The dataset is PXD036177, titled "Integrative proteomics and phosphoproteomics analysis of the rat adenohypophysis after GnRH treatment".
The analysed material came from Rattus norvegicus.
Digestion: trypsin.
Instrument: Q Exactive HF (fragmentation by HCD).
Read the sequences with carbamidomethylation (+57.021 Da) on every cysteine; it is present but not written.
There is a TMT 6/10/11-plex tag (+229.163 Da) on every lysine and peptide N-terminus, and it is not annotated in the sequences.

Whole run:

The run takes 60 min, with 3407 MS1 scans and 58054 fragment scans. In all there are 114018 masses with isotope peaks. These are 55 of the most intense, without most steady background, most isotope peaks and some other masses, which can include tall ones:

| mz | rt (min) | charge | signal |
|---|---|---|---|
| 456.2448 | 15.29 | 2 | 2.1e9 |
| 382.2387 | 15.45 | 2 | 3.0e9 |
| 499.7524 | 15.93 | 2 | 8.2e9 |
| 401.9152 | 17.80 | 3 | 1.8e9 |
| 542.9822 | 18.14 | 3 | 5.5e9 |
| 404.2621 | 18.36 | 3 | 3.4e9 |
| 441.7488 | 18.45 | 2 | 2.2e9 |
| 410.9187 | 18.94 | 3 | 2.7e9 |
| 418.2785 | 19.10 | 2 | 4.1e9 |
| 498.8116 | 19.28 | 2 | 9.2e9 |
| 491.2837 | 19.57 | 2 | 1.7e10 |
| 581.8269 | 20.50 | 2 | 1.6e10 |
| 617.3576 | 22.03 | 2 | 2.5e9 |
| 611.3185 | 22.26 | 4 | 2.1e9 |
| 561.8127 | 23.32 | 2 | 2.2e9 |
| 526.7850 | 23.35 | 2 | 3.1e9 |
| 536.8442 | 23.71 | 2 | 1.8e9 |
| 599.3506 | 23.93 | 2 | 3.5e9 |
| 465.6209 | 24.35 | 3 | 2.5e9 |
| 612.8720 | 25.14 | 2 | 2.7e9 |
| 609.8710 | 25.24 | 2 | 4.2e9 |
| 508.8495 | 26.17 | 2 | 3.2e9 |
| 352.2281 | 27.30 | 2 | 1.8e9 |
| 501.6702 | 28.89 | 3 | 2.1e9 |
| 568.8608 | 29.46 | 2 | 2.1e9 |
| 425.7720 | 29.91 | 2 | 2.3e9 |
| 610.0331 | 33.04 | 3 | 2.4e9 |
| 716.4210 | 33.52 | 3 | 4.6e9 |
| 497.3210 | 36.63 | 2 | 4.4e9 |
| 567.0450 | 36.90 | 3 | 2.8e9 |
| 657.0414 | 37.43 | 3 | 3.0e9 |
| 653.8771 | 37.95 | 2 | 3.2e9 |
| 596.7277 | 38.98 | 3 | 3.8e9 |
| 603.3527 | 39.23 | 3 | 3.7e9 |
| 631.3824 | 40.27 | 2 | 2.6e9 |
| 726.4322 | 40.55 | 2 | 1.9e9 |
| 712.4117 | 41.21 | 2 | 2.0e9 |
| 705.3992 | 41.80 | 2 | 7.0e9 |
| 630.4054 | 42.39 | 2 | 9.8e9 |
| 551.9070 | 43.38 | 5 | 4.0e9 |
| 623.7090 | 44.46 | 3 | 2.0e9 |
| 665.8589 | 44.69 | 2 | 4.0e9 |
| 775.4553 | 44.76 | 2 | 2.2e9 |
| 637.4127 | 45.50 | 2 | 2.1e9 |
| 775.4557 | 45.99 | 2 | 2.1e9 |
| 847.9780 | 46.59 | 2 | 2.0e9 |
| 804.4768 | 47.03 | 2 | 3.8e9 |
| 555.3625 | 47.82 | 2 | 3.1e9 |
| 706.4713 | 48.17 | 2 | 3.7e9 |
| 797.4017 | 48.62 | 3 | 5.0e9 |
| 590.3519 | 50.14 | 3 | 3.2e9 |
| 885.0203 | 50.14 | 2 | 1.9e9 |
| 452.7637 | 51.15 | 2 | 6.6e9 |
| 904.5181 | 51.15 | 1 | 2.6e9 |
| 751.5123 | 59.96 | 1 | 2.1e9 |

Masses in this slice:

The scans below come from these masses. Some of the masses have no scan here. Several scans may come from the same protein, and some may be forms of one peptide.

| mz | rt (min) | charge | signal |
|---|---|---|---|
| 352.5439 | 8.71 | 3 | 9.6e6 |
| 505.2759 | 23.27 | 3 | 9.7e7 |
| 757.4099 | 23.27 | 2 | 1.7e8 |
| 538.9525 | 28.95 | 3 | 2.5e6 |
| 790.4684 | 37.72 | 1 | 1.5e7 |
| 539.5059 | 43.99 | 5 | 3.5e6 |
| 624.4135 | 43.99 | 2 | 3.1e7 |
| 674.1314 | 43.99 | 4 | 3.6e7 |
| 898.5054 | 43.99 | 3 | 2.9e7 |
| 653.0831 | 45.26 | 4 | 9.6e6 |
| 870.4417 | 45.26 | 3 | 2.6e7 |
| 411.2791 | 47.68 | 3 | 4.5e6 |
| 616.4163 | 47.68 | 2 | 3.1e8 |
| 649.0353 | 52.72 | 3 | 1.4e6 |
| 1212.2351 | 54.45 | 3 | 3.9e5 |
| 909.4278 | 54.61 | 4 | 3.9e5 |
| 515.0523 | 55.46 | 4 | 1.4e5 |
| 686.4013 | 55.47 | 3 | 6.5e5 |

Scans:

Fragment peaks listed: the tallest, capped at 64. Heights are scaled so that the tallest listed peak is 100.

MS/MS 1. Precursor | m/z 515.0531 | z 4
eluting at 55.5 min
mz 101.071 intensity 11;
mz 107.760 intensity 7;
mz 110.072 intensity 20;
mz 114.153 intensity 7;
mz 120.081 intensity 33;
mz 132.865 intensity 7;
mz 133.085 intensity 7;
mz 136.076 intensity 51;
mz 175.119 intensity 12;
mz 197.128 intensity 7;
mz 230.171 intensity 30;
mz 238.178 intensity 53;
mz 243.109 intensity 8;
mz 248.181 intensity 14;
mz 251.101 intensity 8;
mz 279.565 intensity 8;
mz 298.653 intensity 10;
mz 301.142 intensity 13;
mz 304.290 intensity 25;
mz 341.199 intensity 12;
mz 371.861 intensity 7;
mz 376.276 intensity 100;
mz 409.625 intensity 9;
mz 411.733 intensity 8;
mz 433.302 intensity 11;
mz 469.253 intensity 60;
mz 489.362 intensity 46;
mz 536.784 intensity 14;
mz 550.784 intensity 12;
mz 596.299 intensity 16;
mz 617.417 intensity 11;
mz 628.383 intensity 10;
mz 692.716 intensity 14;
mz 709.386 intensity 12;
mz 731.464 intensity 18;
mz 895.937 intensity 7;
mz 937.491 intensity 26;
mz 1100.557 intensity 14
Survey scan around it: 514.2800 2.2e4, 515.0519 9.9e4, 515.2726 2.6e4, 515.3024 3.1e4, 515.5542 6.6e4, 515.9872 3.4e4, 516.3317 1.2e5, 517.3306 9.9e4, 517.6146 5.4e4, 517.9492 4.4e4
What each peak is: y1+ 376.276 | y2+ 489.362 | y3+ 617.417 | y4+ 731.464 | b4+ 596.299 | b4++ 298.653 | b5+ 709.386 | b6++ 411.733 | b7+ 937.491 | b7++ 469.253 | b8+ 1100.557 | b8++ 550.784 | internal-NQ 243.109 | imm(Q) 101.071 | imm(H) 110.072 | imm(Y) 136.076 | intact tag 230.171
Rank 1: HGGDIIDYLLNQLK
Estimated probability: 99%
Source protein: 26S proteasome non-ATPase regulatory subunit 1 (Psmd1, O88761)

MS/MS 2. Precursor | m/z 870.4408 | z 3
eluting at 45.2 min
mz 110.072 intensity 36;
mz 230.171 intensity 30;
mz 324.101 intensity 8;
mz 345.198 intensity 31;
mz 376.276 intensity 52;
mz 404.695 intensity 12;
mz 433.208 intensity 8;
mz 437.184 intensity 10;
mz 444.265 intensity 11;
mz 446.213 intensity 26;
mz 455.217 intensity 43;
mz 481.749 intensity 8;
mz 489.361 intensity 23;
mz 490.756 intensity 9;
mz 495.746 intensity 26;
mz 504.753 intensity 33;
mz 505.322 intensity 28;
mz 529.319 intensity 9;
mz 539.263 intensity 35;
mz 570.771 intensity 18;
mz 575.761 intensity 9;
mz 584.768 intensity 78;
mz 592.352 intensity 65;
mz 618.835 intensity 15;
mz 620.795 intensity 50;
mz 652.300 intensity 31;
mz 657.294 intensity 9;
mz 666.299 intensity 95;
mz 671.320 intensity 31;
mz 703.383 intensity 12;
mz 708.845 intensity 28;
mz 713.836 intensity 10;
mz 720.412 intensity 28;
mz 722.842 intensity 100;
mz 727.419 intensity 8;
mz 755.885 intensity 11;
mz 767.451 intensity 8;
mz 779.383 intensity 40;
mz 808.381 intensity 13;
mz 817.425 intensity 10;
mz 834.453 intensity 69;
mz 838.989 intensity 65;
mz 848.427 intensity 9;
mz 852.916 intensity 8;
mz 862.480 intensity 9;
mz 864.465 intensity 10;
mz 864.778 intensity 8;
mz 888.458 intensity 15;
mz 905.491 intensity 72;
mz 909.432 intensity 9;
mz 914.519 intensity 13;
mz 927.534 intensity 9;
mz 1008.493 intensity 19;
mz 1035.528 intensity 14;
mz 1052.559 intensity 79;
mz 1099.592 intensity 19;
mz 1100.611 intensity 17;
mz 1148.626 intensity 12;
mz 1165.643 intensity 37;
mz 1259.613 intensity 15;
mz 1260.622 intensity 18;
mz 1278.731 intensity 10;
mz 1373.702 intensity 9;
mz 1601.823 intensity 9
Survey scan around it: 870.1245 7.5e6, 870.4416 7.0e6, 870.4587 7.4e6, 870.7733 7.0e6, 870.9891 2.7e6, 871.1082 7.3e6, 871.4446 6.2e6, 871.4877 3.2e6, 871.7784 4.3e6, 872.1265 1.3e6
What each peak is: y1+ 376.276 | y2+ 505.322 | y3+ 592.352 | y4+ 720.412 | y5+ 834.453 | y6+ 905.491 | y7+ 1052.559 | y8+ 1165.643 | y9+ 1278.731 | y11+ 1601.823 | b1+ 345.198 | b4+ 671.320 | b5+ 808.381 | b5++ 404.695 | b6+ 909.432 | b6++ 455.217 | b7+ 1008.493 | b7++ 504.753 | b8++ 584.768 | b9++ 666.299 | b10++ 722.842 | b11++ 779.383 | b12++ 852.916 | y4-NH3+ 703.383 | y5-NH3+ 817.425 | y6-NH3+ 888.458 | y7-NH3+ 1035.528 | y8-NH3+ 1148.626 | b3-NH3+ 539.263 | b6-H2O++ 446.213 | b7-H2O++ 495.746 | b8-H2O++ 575.761 | b9-H2O++ 657.294 | b10-H2O++ 713.836 | internal-CY 324.101 | internal-CYL 437.184 | imm(H) 110.072 | intact tag 230.171
Rank 1: DPNDHTVCYLLFANQSEK
Estimated probability: 99%
Source protein: NADH-cytochrome b5 reductase 3 (Cyb5r3, P20070)
Another precursor seems to contribute: VDSPVTVCGDIHGQFYDLK (3+, m/z 870.13): b2+ 444.265 | y2+ 489.361 | b5+ 727.419 | y4+ 767.451 | y5+ 914.519 | b7+ 927.534 | b10+ 1259.613

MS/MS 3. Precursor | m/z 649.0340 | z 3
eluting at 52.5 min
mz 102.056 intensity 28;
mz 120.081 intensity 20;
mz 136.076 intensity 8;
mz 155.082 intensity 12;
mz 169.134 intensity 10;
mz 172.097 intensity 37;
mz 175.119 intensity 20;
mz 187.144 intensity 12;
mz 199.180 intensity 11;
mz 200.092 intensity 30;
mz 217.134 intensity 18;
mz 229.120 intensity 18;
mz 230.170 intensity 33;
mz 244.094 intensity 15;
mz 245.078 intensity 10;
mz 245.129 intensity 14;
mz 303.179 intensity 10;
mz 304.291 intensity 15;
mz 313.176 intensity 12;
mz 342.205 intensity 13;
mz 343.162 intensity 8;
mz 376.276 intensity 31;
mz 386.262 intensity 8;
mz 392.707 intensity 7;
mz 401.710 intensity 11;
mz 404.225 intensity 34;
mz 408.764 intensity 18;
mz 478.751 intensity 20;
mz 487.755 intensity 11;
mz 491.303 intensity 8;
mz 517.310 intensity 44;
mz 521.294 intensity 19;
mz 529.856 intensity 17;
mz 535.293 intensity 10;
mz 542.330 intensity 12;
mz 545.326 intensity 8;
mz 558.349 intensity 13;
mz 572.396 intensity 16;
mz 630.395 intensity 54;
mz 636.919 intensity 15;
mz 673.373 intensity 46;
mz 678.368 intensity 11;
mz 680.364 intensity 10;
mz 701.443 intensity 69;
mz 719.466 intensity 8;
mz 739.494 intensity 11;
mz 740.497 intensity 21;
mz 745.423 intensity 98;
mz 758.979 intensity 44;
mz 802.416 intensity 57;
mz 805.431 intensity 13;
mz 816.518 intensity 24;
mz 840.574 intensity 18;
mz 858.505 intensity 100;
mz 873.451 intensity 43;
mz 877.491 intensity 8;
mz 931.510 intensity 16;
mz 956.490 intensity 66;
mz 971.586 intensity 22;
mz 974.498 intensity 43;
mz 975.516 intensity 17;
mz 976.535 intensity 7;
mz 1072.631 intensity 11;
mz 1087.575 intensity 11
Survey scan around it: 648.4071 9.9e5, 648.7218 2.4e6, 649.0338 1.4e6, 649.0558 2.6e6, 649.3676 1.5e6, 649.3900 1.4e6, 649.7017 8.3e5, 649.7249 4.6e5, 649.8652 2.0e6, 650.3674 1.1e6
What each peak is: y1+ 175.119 | y2+ 303.179 | y3+ 404.225 | y4+ 517.310 | y5+ 630.395 | y6+ 745.423 | y7+ 858.505 | y8+ 971.586 | y9+ 1072.631 | b4+ 558.349 | b5+ 673.373 | b6+ 802.416 | b7+ 873.451 | b8+ 974.498 | b9+ 1087.575 | b8-H2O+ 956.490 | internal-ID 229.120 | internal-DE 245.078 | internal-IID 342.205 | imm(E) 102.056 | intact tag 230.170
Rank 1: GIGTDEATIIDIITQR
Estimated probability: 99%
Source protein: Annexin A6 (Anxa6, P48037)

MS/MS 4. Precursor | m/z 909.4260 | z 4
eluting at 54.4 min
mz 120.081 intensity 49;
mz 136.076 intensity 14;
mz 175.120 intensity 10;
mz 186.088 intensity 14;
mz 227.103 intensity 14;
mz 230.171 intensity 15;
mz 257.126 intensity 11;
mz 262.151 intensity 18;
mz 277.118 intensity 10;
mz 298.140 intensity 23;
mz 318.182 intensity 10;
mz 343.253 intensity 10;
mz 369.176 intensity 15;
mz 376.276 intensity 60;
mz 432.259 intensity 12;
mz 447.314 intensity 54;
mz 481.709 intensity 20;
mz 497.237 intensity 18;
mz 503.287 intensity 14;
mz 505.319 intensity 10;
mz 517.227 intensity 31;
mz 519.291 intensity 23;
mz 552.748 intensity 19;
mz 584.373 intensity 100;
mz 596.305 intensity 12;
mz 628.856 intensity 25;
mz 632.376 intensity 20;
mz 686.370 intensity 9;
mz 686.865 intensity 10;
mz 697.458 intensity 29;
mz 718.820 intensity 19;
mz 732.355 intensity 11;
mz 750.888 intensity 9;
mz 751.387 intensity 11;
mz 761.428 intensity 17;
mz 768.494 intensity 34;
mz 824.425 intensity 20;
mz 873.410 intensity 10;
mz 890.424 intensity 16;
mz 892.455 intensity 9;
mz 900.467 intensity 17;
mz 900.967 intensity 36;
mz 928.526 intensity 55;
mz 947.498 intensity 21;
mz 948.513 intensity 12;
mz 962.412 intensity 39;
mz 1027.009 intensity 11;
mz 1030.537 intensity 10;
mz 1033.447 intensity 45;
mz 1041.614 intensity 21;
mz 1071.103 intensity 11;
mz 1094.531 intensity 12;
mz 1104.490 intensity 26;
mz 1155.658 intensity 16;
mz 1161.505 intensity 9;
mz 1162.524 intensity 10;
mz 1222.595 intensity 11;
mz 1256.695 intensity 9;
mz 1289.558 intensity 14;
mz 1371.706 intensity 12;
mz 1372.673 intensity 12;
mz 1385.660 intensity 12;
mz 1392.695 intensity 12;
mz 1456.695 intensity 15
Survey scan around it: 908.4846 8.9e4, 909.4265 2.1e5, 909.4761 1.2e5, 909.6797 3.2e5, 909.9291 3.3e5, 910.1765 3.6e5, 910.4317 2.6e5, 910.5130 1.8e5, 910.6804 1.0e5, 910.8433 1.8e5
What each peak is: y1+ 175.120 | y2+ 262.151 | y4+ 432.259 | y5+ 519.291 | y6+ 632.376 | y8+ 947.498 | y9+ 1094.531 | y10+ 1222.595 | y11+ 1385.660 | y12+ 1456.695 | b1+ 343.253 | b2+ 503.287 | b5+ 732.355 | b7+ 962.412 | b8+ 1033.447 | b9+ 1104.490 | b10+ 1161.505 | b11+ 1289.558 | y9-CH4SO+ 1030.537 | y12-CH4SO+ 1392.695 | internal-AGQ 257.126 | internal-PEA 298.140 | internal-PEAA 369.176 | internal-PEAAQ 497.237 | internal-PEAAQV 596.305 | imm(F) 120.081 | imm(Y) 136.076 | intact tag 230.171
Rank 1: LCGGDDDAAGQFFPEAAQVAYQM(ox)WELSAVSR
Estimated probability: 99%
Source protein: Annexin A6 (Anxa6, P48037)

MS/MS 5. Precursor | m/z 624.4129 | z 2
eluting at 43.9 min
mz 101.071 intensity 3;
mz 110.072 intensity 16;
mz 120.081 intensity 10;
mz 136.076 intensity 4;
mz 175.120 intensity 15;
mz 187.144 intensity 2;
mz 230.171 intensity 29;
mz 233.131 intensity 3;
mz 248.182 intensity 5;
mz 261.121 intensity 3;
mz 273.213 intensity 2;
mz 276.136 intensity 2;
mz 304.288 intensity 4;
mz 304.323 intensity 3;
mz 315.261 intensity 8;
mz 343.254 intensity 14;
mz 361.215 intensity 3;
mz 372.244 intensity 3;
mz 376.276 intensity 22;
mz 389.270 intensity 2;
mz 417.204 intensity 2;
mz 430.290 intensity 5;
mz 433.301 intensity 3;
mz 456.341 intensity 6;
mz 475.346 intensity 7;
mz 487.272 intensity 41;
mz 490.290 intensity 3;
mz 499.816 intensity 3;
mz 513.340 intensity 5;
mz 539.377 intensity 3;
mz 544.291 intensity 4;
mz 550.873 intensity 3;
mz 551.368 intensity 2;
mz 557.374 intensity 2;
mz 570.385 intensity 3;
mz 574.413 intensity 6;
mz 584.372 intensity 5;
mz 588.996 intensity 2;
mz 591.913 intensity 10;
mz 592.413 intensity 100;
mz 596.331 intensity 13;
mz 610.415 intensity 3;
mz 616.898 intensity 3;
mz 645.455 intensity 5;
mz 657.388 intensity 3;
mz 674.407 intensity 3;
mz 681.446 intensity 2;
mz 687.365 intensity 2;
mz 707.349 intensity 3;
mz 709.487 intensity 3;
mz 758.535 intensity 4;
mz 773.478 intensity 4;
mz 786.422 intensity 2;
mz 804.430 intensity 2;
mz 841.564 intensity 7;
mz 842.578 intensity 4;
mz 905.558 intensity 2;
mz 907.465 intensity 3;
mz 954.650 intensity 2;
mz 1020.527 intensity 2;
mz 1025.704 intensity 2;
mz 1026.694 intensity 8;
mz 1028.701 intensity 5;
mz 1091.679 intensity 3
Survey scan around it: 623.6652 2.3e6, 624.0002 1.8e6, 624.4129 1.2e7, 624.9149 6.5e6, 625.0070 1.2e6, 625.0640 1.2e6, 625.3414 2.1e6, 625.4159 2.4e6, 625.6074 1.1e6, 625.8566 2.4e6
What each peak is: y1+ 376.276 | y2+ 475.346 | y3+ 574.413 | y4+ 645.455 | y5+ 758.535 | y6+ 905.558 | b1+ 343.254 | b2+ 490.290 | b4+ 674.407 | b5+ 773.478 | b3-CH4SO+ 539.377 | b4-CH4SO+ 610.415 | a1+ 315.261 | p-CH4SO++ 592.413 | intact tag 230.171
Rank 1: LM(ox)LAVVK
Estimated probability: 99%
Source protein: Annexin A6 (Anxa6, P48037)

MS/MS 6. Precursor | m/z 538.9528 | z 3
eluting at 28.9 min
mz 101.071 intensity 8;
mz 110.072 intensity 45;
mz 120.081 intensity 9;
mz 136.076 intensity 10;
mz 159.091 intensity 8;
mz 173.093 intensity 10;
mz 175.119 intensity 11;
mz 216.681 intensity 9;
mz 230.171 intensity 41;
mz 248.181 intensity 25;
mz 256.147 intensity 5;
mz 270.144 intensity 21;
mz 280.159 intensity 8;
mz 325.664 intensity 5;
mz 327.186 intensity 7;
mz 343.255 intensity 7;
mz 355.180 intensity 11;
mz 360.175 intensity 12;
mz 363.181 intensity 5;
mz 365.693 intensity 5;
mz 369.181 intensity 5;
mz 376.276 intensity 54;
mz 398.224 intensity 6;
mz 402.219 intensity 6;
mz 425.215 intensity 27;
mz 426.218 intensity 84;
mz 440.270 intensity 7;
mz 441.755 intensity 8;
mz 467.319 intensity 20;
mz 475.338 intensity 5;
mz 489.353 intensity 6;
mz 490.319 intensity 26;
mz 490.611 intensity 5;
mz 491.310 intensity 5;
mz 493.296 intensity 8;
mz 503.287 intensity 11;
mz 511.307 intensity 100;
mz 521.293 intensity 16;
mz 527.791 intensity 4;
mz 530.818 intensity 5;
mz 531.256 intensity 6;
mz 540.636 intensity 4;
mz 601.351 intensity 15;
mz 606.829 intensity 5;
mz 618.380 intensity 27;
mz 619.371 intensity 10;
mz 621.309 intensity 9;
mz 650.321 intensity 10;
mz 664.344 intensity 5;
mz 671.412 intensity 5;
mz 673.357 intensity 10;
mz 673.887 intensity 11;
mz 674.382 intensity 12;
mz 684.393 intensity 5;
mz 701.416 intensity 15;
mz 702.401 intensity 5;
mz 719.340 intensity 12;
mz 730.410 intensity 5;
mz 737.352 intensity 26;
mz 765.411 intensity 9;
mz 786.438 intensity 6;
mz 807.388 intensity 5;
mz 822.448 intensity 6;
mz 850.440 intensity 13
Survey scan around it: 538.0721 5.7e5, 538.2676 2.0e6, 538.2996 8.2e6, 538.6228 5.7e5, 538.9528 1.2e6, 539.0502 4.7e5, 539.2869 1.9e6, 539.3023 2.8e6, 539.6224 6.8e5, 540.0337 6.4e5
What each peak is: y1+ 376.276 | y2+ 490.319 | y3+ 618.380 | y4+ 765.411 | b1+ 343.255 | b2+ 503.287 | b3+ 650.321 | b4+ 737.352 | b5+ 850.440 | y3-NH3+ 601.351 | y4-CH4SO+ 701.416 | b4-CH4SO+ 673.357 | b4-H2O+ 719.340 | b5-CH4SO+ 786.438 | a5+ 822.448 | imm(Q) 101.071 | intact tag 230.171
Rank 1: LCM(ox)SLM(ox)QNK
Estimated probability: 99%
Source protein: 26S proteasome non-ATPase regulatory subunit 1 (Psmd1, O88761)

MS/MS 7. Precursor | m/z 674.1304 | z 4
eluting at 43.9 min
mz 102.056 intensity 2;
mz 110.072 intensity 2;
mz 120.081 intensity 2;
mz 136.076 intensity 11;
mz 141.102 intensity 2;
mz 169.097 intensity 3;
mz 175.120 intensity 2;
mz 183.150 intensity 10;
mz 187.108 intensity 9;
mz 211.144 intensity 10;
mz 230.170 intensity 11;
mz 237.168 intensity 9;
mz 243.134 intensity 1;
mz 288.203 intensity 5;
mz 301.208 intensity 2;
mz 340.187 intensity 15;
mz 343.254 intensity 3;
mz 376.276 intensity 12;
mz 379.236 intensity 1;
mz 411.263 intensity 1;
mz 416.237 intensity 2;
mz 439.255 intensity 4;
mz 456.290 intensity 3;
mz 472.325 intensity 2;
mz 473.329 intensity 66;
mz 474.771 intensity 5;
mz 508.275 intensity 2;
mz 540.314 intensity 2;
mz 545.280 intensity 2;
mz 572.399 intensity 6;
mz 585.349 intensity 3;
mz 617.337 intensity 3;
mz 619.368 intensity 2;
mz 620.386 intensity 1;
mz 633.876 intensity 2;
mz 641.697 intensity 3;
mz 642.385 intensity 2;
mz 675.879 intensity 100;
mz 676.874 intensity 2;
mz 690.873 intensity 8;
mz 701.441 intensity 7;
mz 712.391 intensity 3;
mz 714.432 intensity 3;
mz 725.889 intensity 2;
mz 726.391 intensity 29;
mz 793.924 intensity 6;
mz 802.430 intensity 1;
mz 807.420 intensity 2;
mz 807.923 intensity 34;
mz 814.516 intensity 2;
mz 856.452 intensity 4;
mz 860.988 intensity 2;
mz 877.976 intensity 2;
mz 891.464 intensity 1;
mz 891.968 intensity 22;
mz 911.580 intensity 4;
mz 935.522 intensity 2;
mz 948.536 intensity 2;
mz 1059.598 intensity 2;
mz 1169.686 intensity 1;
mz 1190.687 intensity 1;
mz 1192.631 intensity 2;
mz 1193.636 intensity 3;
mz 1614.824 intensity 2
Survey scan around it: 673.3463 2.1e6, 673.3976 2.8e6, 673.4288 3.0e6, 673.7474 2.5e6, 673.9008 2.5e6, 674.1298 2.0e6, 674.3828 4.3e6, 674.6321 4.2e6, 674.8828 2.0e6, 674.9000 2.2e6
What each peak is: y1+ 376.276 | y2+ 473.329 | y2++ 237.168 | y3+ 572.399 | y4+ 701.441 | y6+ 911.580 | y6++ 456.290 | b4+ 948.536 | b4++ 474.771 | b7++ 617.337 | b8++ 690.873 | b9++ 726.391 | b10+ 1614.824 | b10++ 807.923 | b11++ 856.452 | b12++ 891.968 | internal-PA-CO 141.102 | internal-PA 169.097 | internal-PL-CO 183.150 | internal-PL 211.144 | internal-LE 243.134 | internal-PLE 340.187 | internal-PAPL 379.236 | internal-PLEV 439.255 | internal-PAPLE 508.275 | imm(E) 102.056 | imm(F) 120.081 | imm(Y) 136.076 | intact tag 230.170
Rank 1: SNCKPSTFAYPAPLEVPK
Estimated probability: 99%
Source protein: 26S proteasome non-ATPase regulatory subunit 1 (Psmd1, O88761)

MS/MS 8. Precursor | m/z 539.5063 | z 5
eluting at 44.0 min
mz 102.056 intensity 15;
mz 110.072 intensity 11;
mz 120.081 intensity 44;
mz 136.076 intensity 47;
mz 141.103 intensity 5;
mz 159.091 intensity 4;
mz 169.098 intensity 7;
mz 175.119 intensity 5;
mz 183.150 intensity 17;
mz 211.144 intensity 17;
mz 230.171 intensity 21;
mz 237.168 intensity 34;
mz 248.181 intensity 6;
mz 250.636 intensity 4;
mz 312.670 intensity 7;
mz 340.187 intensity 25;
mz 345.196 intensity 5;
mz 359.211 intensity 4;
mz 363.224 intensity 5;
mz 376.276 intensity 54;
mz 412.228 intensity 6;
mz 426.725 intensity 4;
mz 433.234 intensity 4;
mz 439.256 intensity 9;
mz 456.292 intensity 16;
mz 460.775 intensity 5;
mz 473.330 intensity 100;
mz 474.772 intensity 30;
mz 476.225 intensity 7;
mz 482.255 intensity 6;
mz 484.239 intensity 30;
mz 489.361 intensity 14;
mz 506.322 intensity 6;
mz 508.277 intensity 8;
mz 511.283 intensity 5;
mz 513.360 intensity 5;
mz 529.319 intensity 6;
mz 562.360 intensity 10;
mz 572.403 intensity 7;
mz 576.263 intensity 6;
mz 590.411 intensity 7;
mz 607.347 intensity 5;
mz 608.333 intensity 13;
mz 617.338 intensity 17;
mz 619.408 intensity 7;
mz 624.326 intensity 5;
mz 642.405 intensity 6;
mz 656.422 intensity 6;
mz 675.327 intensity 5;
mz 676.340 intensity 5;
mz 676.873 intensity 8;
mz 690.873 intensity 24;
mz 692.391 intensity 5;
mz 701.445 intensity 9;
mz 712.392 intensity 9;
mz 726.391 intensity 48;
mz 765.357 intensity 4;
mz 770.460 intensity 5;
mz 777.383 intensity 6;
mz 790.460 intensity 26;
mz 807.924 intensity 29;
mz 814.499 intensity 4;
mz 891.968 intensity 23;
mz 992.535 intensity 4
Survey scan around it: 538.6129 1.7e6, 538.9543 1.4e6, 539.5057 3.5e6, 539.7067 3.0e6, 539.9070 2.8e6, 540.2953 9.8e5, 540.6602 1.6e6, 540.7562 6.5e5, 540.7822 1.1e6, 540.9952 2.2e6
Same neutral mass as scan 7, at another charge and at about the same time. The peaks in common include that scan's b10++, b12++, y1+, y2+, y2++, y3+, y4+ and y6++.
What each peak is: y1+ 376.276 | y2+ 473.330 | y2++ 237.168 | y3+ 572.403 | y4+ 701.445 | y6++ 456.292 | b4++ 474.772 | b7++ 617.338 | b8++ 690.873 | b9++ 726.391 | b10++ 807.924 | b12++ 891.968 | b7-H2O++ 608.333 | internal-PA-CO 141.103 | internal-PA 169.098 | internal-PL-CO 183.150 | internal-PL 211.144 | internal-PLE 340.187 | internal-PLEV 439.256 | internal-PAPLE 508.277 | internal-PAPLEV 607.347 | imm(E) 102.056 | imm(F) 120.081 | imm(Y) 136.076 | intact tag 230.171
Rank 1: SNCKPSTFAYPAPLEVPK
Estimated probability: 99%
Source protein: 26S proteasome non-ATPase regulatory subunit 1 (Psmd1, O88761)

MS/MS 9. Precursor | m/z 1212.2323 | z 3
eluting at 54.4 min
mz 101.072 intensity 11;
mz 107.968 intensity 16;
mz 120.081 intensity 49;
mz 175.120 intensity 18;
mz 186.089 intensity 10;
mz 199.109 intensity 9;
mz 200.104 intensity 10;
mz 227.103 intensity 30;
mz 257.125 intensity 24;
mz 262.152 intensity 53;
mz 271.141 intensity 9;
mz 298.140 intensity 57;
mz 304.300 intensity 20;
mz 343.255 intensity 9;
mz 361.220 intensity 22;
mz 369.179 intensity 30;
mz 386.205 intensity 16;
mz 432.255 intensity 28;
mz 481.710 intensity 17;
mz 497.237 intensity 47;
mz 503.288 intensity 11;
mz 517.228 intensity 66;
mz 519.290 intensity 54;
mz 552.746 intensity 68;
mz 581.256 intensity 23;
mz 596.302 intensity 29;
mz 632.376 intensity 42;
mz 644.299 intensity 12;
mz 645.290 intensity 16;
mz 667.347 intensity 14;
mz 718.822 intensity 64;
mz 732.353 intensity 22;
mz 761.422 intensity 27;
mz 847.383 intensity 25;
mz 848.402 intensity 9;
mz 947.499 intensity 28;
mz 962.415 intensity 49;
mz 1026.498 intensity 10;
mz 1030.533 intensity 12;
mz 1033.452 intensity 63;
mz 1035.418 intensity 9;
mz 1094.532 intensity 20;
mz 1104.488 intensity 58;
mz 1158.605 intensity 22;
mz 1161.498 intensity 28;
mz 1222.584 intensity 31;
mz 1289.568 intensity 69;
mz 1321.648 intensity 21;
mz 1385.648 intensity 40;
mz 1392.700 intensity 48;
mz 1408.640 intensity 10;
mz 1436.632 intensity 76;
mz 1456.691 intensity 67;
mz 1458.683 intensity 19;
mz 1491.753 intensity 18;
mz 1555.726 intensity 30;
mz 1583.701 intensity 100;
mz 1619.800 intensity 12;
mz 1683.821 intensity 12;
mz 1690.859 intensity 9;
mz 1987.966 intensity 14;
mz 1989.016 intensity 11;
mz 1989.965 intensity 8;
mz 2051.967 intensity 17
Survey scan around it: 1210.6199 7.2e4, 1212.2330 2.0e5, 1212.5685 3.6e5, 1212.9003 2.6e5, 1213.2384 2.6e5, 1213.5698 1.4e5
Same neutral mass as scan 4, at another charge and at about the same time. The peaks in common include that scan's y4+, y5+, y6+, y8+, y9+, y10+, y11+ and y12+.
What each peak is: y1+ 175.120 | y2+ 262.152 | y3+ 361.220 | y4+ 432.255 | y5+ 519.290 | y6+ 632.376 | y7+ 761.422 | y8+ 947.499 | y9+ 1094.532 | y10+ 1222.584 | y11+ 1385.648 | y12+ 1456.691 | y14+ 1683.821 | y18+ 2051.967 | y18++ 1026.498 | b1+ 343.255 | b2+ 503.288 | b5+ 732.353 | b6+ 847.383 | b7+ 962.415 | b8+ 1033.452 | b9+ 1104.488 | b10+ 1161.498 | b11+ 1289.568 | b12+ 1436.632 | b13+ 1583.701 | y9-CH4SO+ 1030.533 | y11-CH4SO+ 1321.648 | y12-CH4SO+ 1392.700 | y13-CH4SO+ 1491.753 | y15-CH4SO+ 1690.859 | a12+ 1408.640 | internal-GQ 186.089 | internal-PE-CO 199.109 | internal-AQ 200.104 | internal-PE 227.103 | internal-AGQ 257.125 | internal-AAQ 271.141 | internal-PEA 298.140 | internal-PEAA 369.179 | internal-PEAAQ 497.237 | internal-PEAAQV 596.302 | imm(Q) 101.072 | imm(F) 120.081
Rank 1: LCGGDDDAAGQFFPEAAQVAYQM(ox)WELSAVSR
Estimated probability: 99%
Source protein: Annexin A6 (Anxa6, P48037)

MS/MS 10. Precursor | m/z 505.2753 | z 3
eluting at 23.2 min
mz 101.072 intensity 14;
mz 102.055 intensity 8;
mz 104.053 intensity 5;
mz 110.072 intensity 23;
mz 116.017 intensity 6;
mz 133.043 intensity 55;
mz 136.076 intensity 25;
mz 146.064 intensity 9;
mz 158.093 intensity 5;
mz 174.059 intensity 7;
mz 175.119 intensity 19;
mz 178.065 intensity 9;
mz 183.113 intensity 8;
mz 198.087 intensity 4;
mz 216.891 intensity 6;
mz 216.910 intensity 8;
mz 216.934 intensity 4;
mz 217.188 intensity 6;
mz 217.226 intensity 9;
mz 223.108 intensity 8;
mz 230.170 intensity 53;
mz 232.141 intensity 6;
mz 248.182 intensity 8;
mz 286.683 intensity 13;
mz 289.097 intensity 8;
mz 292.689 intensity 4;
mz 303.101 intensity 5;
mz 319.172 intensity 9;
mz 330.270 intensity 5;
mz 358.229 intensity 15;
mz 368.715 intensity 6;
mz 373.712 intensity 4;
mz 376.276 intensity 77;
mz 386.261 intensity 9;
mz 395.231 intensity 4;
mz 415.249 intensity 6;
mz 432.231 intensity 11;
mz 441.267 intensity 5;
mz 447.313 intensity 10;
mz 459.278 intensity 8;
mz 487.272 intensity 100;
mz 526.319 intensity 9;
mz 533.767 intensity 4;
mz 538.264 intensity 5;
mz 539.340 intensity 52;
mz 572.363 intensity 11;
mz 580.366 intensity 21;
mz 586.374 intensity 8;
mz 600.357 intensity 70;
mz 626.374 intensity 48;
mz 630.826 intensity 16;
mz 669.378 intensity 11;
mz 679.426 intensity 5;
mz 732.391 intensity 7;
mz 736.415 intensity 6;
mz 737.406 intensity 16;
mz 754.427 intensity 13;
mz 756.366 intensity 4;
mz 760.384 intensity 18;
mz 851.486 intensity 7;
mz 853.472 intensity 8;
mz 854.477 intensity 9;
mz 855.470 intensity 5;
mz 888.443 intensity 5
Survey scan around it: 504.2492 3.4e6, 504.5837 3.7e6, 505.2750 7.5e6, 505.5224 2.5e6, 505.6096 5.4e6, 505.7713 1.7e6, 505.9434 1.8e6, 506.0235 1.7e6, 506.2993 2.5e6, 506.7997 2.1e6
What each peak is: y1+ 376.276 | y2+ 539.340 | y3+ 626.374 | y4+ 754.427 | b1+ 358.229 | b2+ 487.272 | b3+ 600.357 | b4+ 760.384 | b5+ 888.443 | y4-H2O+ 736.415 | y4-NH3+ 737.406 | y4-H2O++ 368.715 | a2+ 459.278 | a3+ 572.363 | a4+ 732.391 | internal-CQ 289.097 | imm(Q) 101.072 | imm(E) 102.055 | imm(C(cam)) 133.043 | imm(Y) 136.076 | intact tag 230.170
Rank 1: QEICQSYK
Estimated probability: 99%
Source protein: Annexin A6 (Anxa6, P48037)

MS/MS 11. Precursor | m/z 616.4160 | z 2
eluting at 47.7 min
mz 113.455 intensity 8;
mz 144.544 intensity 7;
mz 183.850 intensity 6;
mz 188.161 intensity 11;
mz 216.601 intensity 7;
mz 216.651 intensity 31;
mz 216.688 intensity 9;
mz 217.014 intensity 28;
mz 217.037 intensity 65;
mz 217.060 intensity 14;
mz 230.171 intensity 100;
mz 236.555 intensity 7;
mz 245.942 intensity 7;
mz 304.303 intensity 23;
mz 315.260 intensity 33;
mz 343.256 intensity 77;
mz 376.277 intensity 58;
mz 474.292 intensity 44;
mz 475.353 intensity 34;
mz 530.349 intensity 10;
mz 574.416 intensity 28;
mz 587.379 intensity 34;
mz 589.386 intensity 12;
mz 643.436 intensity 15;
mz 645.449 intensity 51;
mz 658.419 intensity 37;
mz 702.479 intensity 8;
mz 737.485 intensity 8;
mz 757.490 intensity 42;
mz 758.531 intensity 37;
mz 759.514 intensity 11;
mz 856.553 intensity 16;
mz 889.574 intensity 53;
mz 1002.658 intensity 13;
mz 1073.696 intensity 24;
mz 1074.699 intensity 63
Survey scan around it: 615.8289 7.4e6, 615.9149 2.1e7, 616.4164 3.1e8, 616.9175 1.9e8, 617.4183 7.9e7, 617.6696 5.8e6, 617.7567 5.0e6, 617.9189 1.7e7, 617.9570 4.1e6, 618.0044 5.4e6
Compared with scan 5, the neutral mass is about 15.99 Da lighter. The peaks in common include scan 5's b1+, y1+, y2+, y3+, y4+ and y5+. Shifted by that mass: scan 5's b2+ to 474.292, b4+ to 658.419, b5+ to 757.490, y6+ to 889.574.
What each peak is: y1+ 376.277 | y2+ 475.353 | y3+ 574.416 | y4+ 645.449 | y5+ 758.531 | y6+ 889.574 | b1+ 343.256 | b2+ 474.292 | b3+ 587.379 | b4+ 658.419 | b5+ 757.490 | b6+ 856.553 | a1+ 315.260 | intact tag 230.171
Rank 1: LMLAVVK
Estimated probability: 99%
Source protein: Annexin A6 (Anxa6, P48037)

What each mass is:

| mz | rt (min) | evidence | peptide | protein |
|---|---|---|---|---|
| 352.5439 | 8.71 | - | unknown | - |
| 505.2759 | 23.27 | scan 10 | QEICQSYK | Anxa6 |
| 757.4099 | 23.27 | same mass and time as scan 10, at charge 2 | QEICQSYK | Anxa6 |
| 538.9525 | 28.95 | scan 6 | LCM(ox)SLM(ox)QNK | Psmd1 |
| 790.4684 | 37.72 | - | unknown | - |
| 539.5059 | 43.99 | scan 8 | SNCKPSTFAYPAPLEVPK | Psmd1 |
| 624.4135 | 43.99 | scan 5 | LM(ox)LAVVK | Anxa6 |
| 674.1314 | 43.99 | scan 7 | SNCKPSTFAYPAPLEVPK | Psmd1 |
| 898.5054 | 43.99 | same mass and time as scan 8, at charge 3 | SNCKPSTFAYPAPLEVPK | Psmd1 |
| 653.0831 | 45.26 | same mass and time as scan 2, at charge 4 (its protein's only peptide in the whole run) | DPNDHTVCYLLFANQSEK | Cyb5r3 (rests on one peptide) |
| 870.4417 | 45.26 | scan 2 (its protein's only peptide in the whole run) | DPNDHTVCYLLFANQSEK | Cyb5r3 (rests on one peptide) |
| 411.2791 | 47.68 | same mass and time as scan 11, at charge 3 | LMLAVVK | Anxa6 |
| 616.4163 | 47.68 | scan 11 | LMLAVVK | Anxa6 |
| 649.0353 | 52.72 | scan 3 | GIGTDEATIIDIITQR | Anxa6 |
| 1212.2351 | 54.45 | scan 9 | LCGGDDDAAGQFFPEAAQVAYQM(ox)WELSAVSR | Anxa6 |
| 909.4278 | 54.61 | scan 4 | LCGGDDDAAGQFFPEAAQVAYQM(ox)WELSAVSR | Anxa6 |
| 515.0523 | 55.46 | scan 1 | HGGDIIDYLLNQLK | Psmd1 |
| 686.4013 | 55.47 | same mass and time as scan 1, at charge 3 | HGGDIIDYLLNQLK | Psmd1 |

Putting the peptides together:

- Scans 1, 6, 7 and 8: 3 peptides of 26S proteasome non-ATPase regulatory subunit 1 (Psmd1, O88761). These scans cover residues 183-191, 453-466 and 804-821 of its 953 residues.
- Scans 3, 4, 5, 9, 10 and 11: 4 peptides of Annexin A6 (Anxa6, P48037). These scans cover residues 56-63, 241-247, 320-350 and 378-393 of its 673 residues.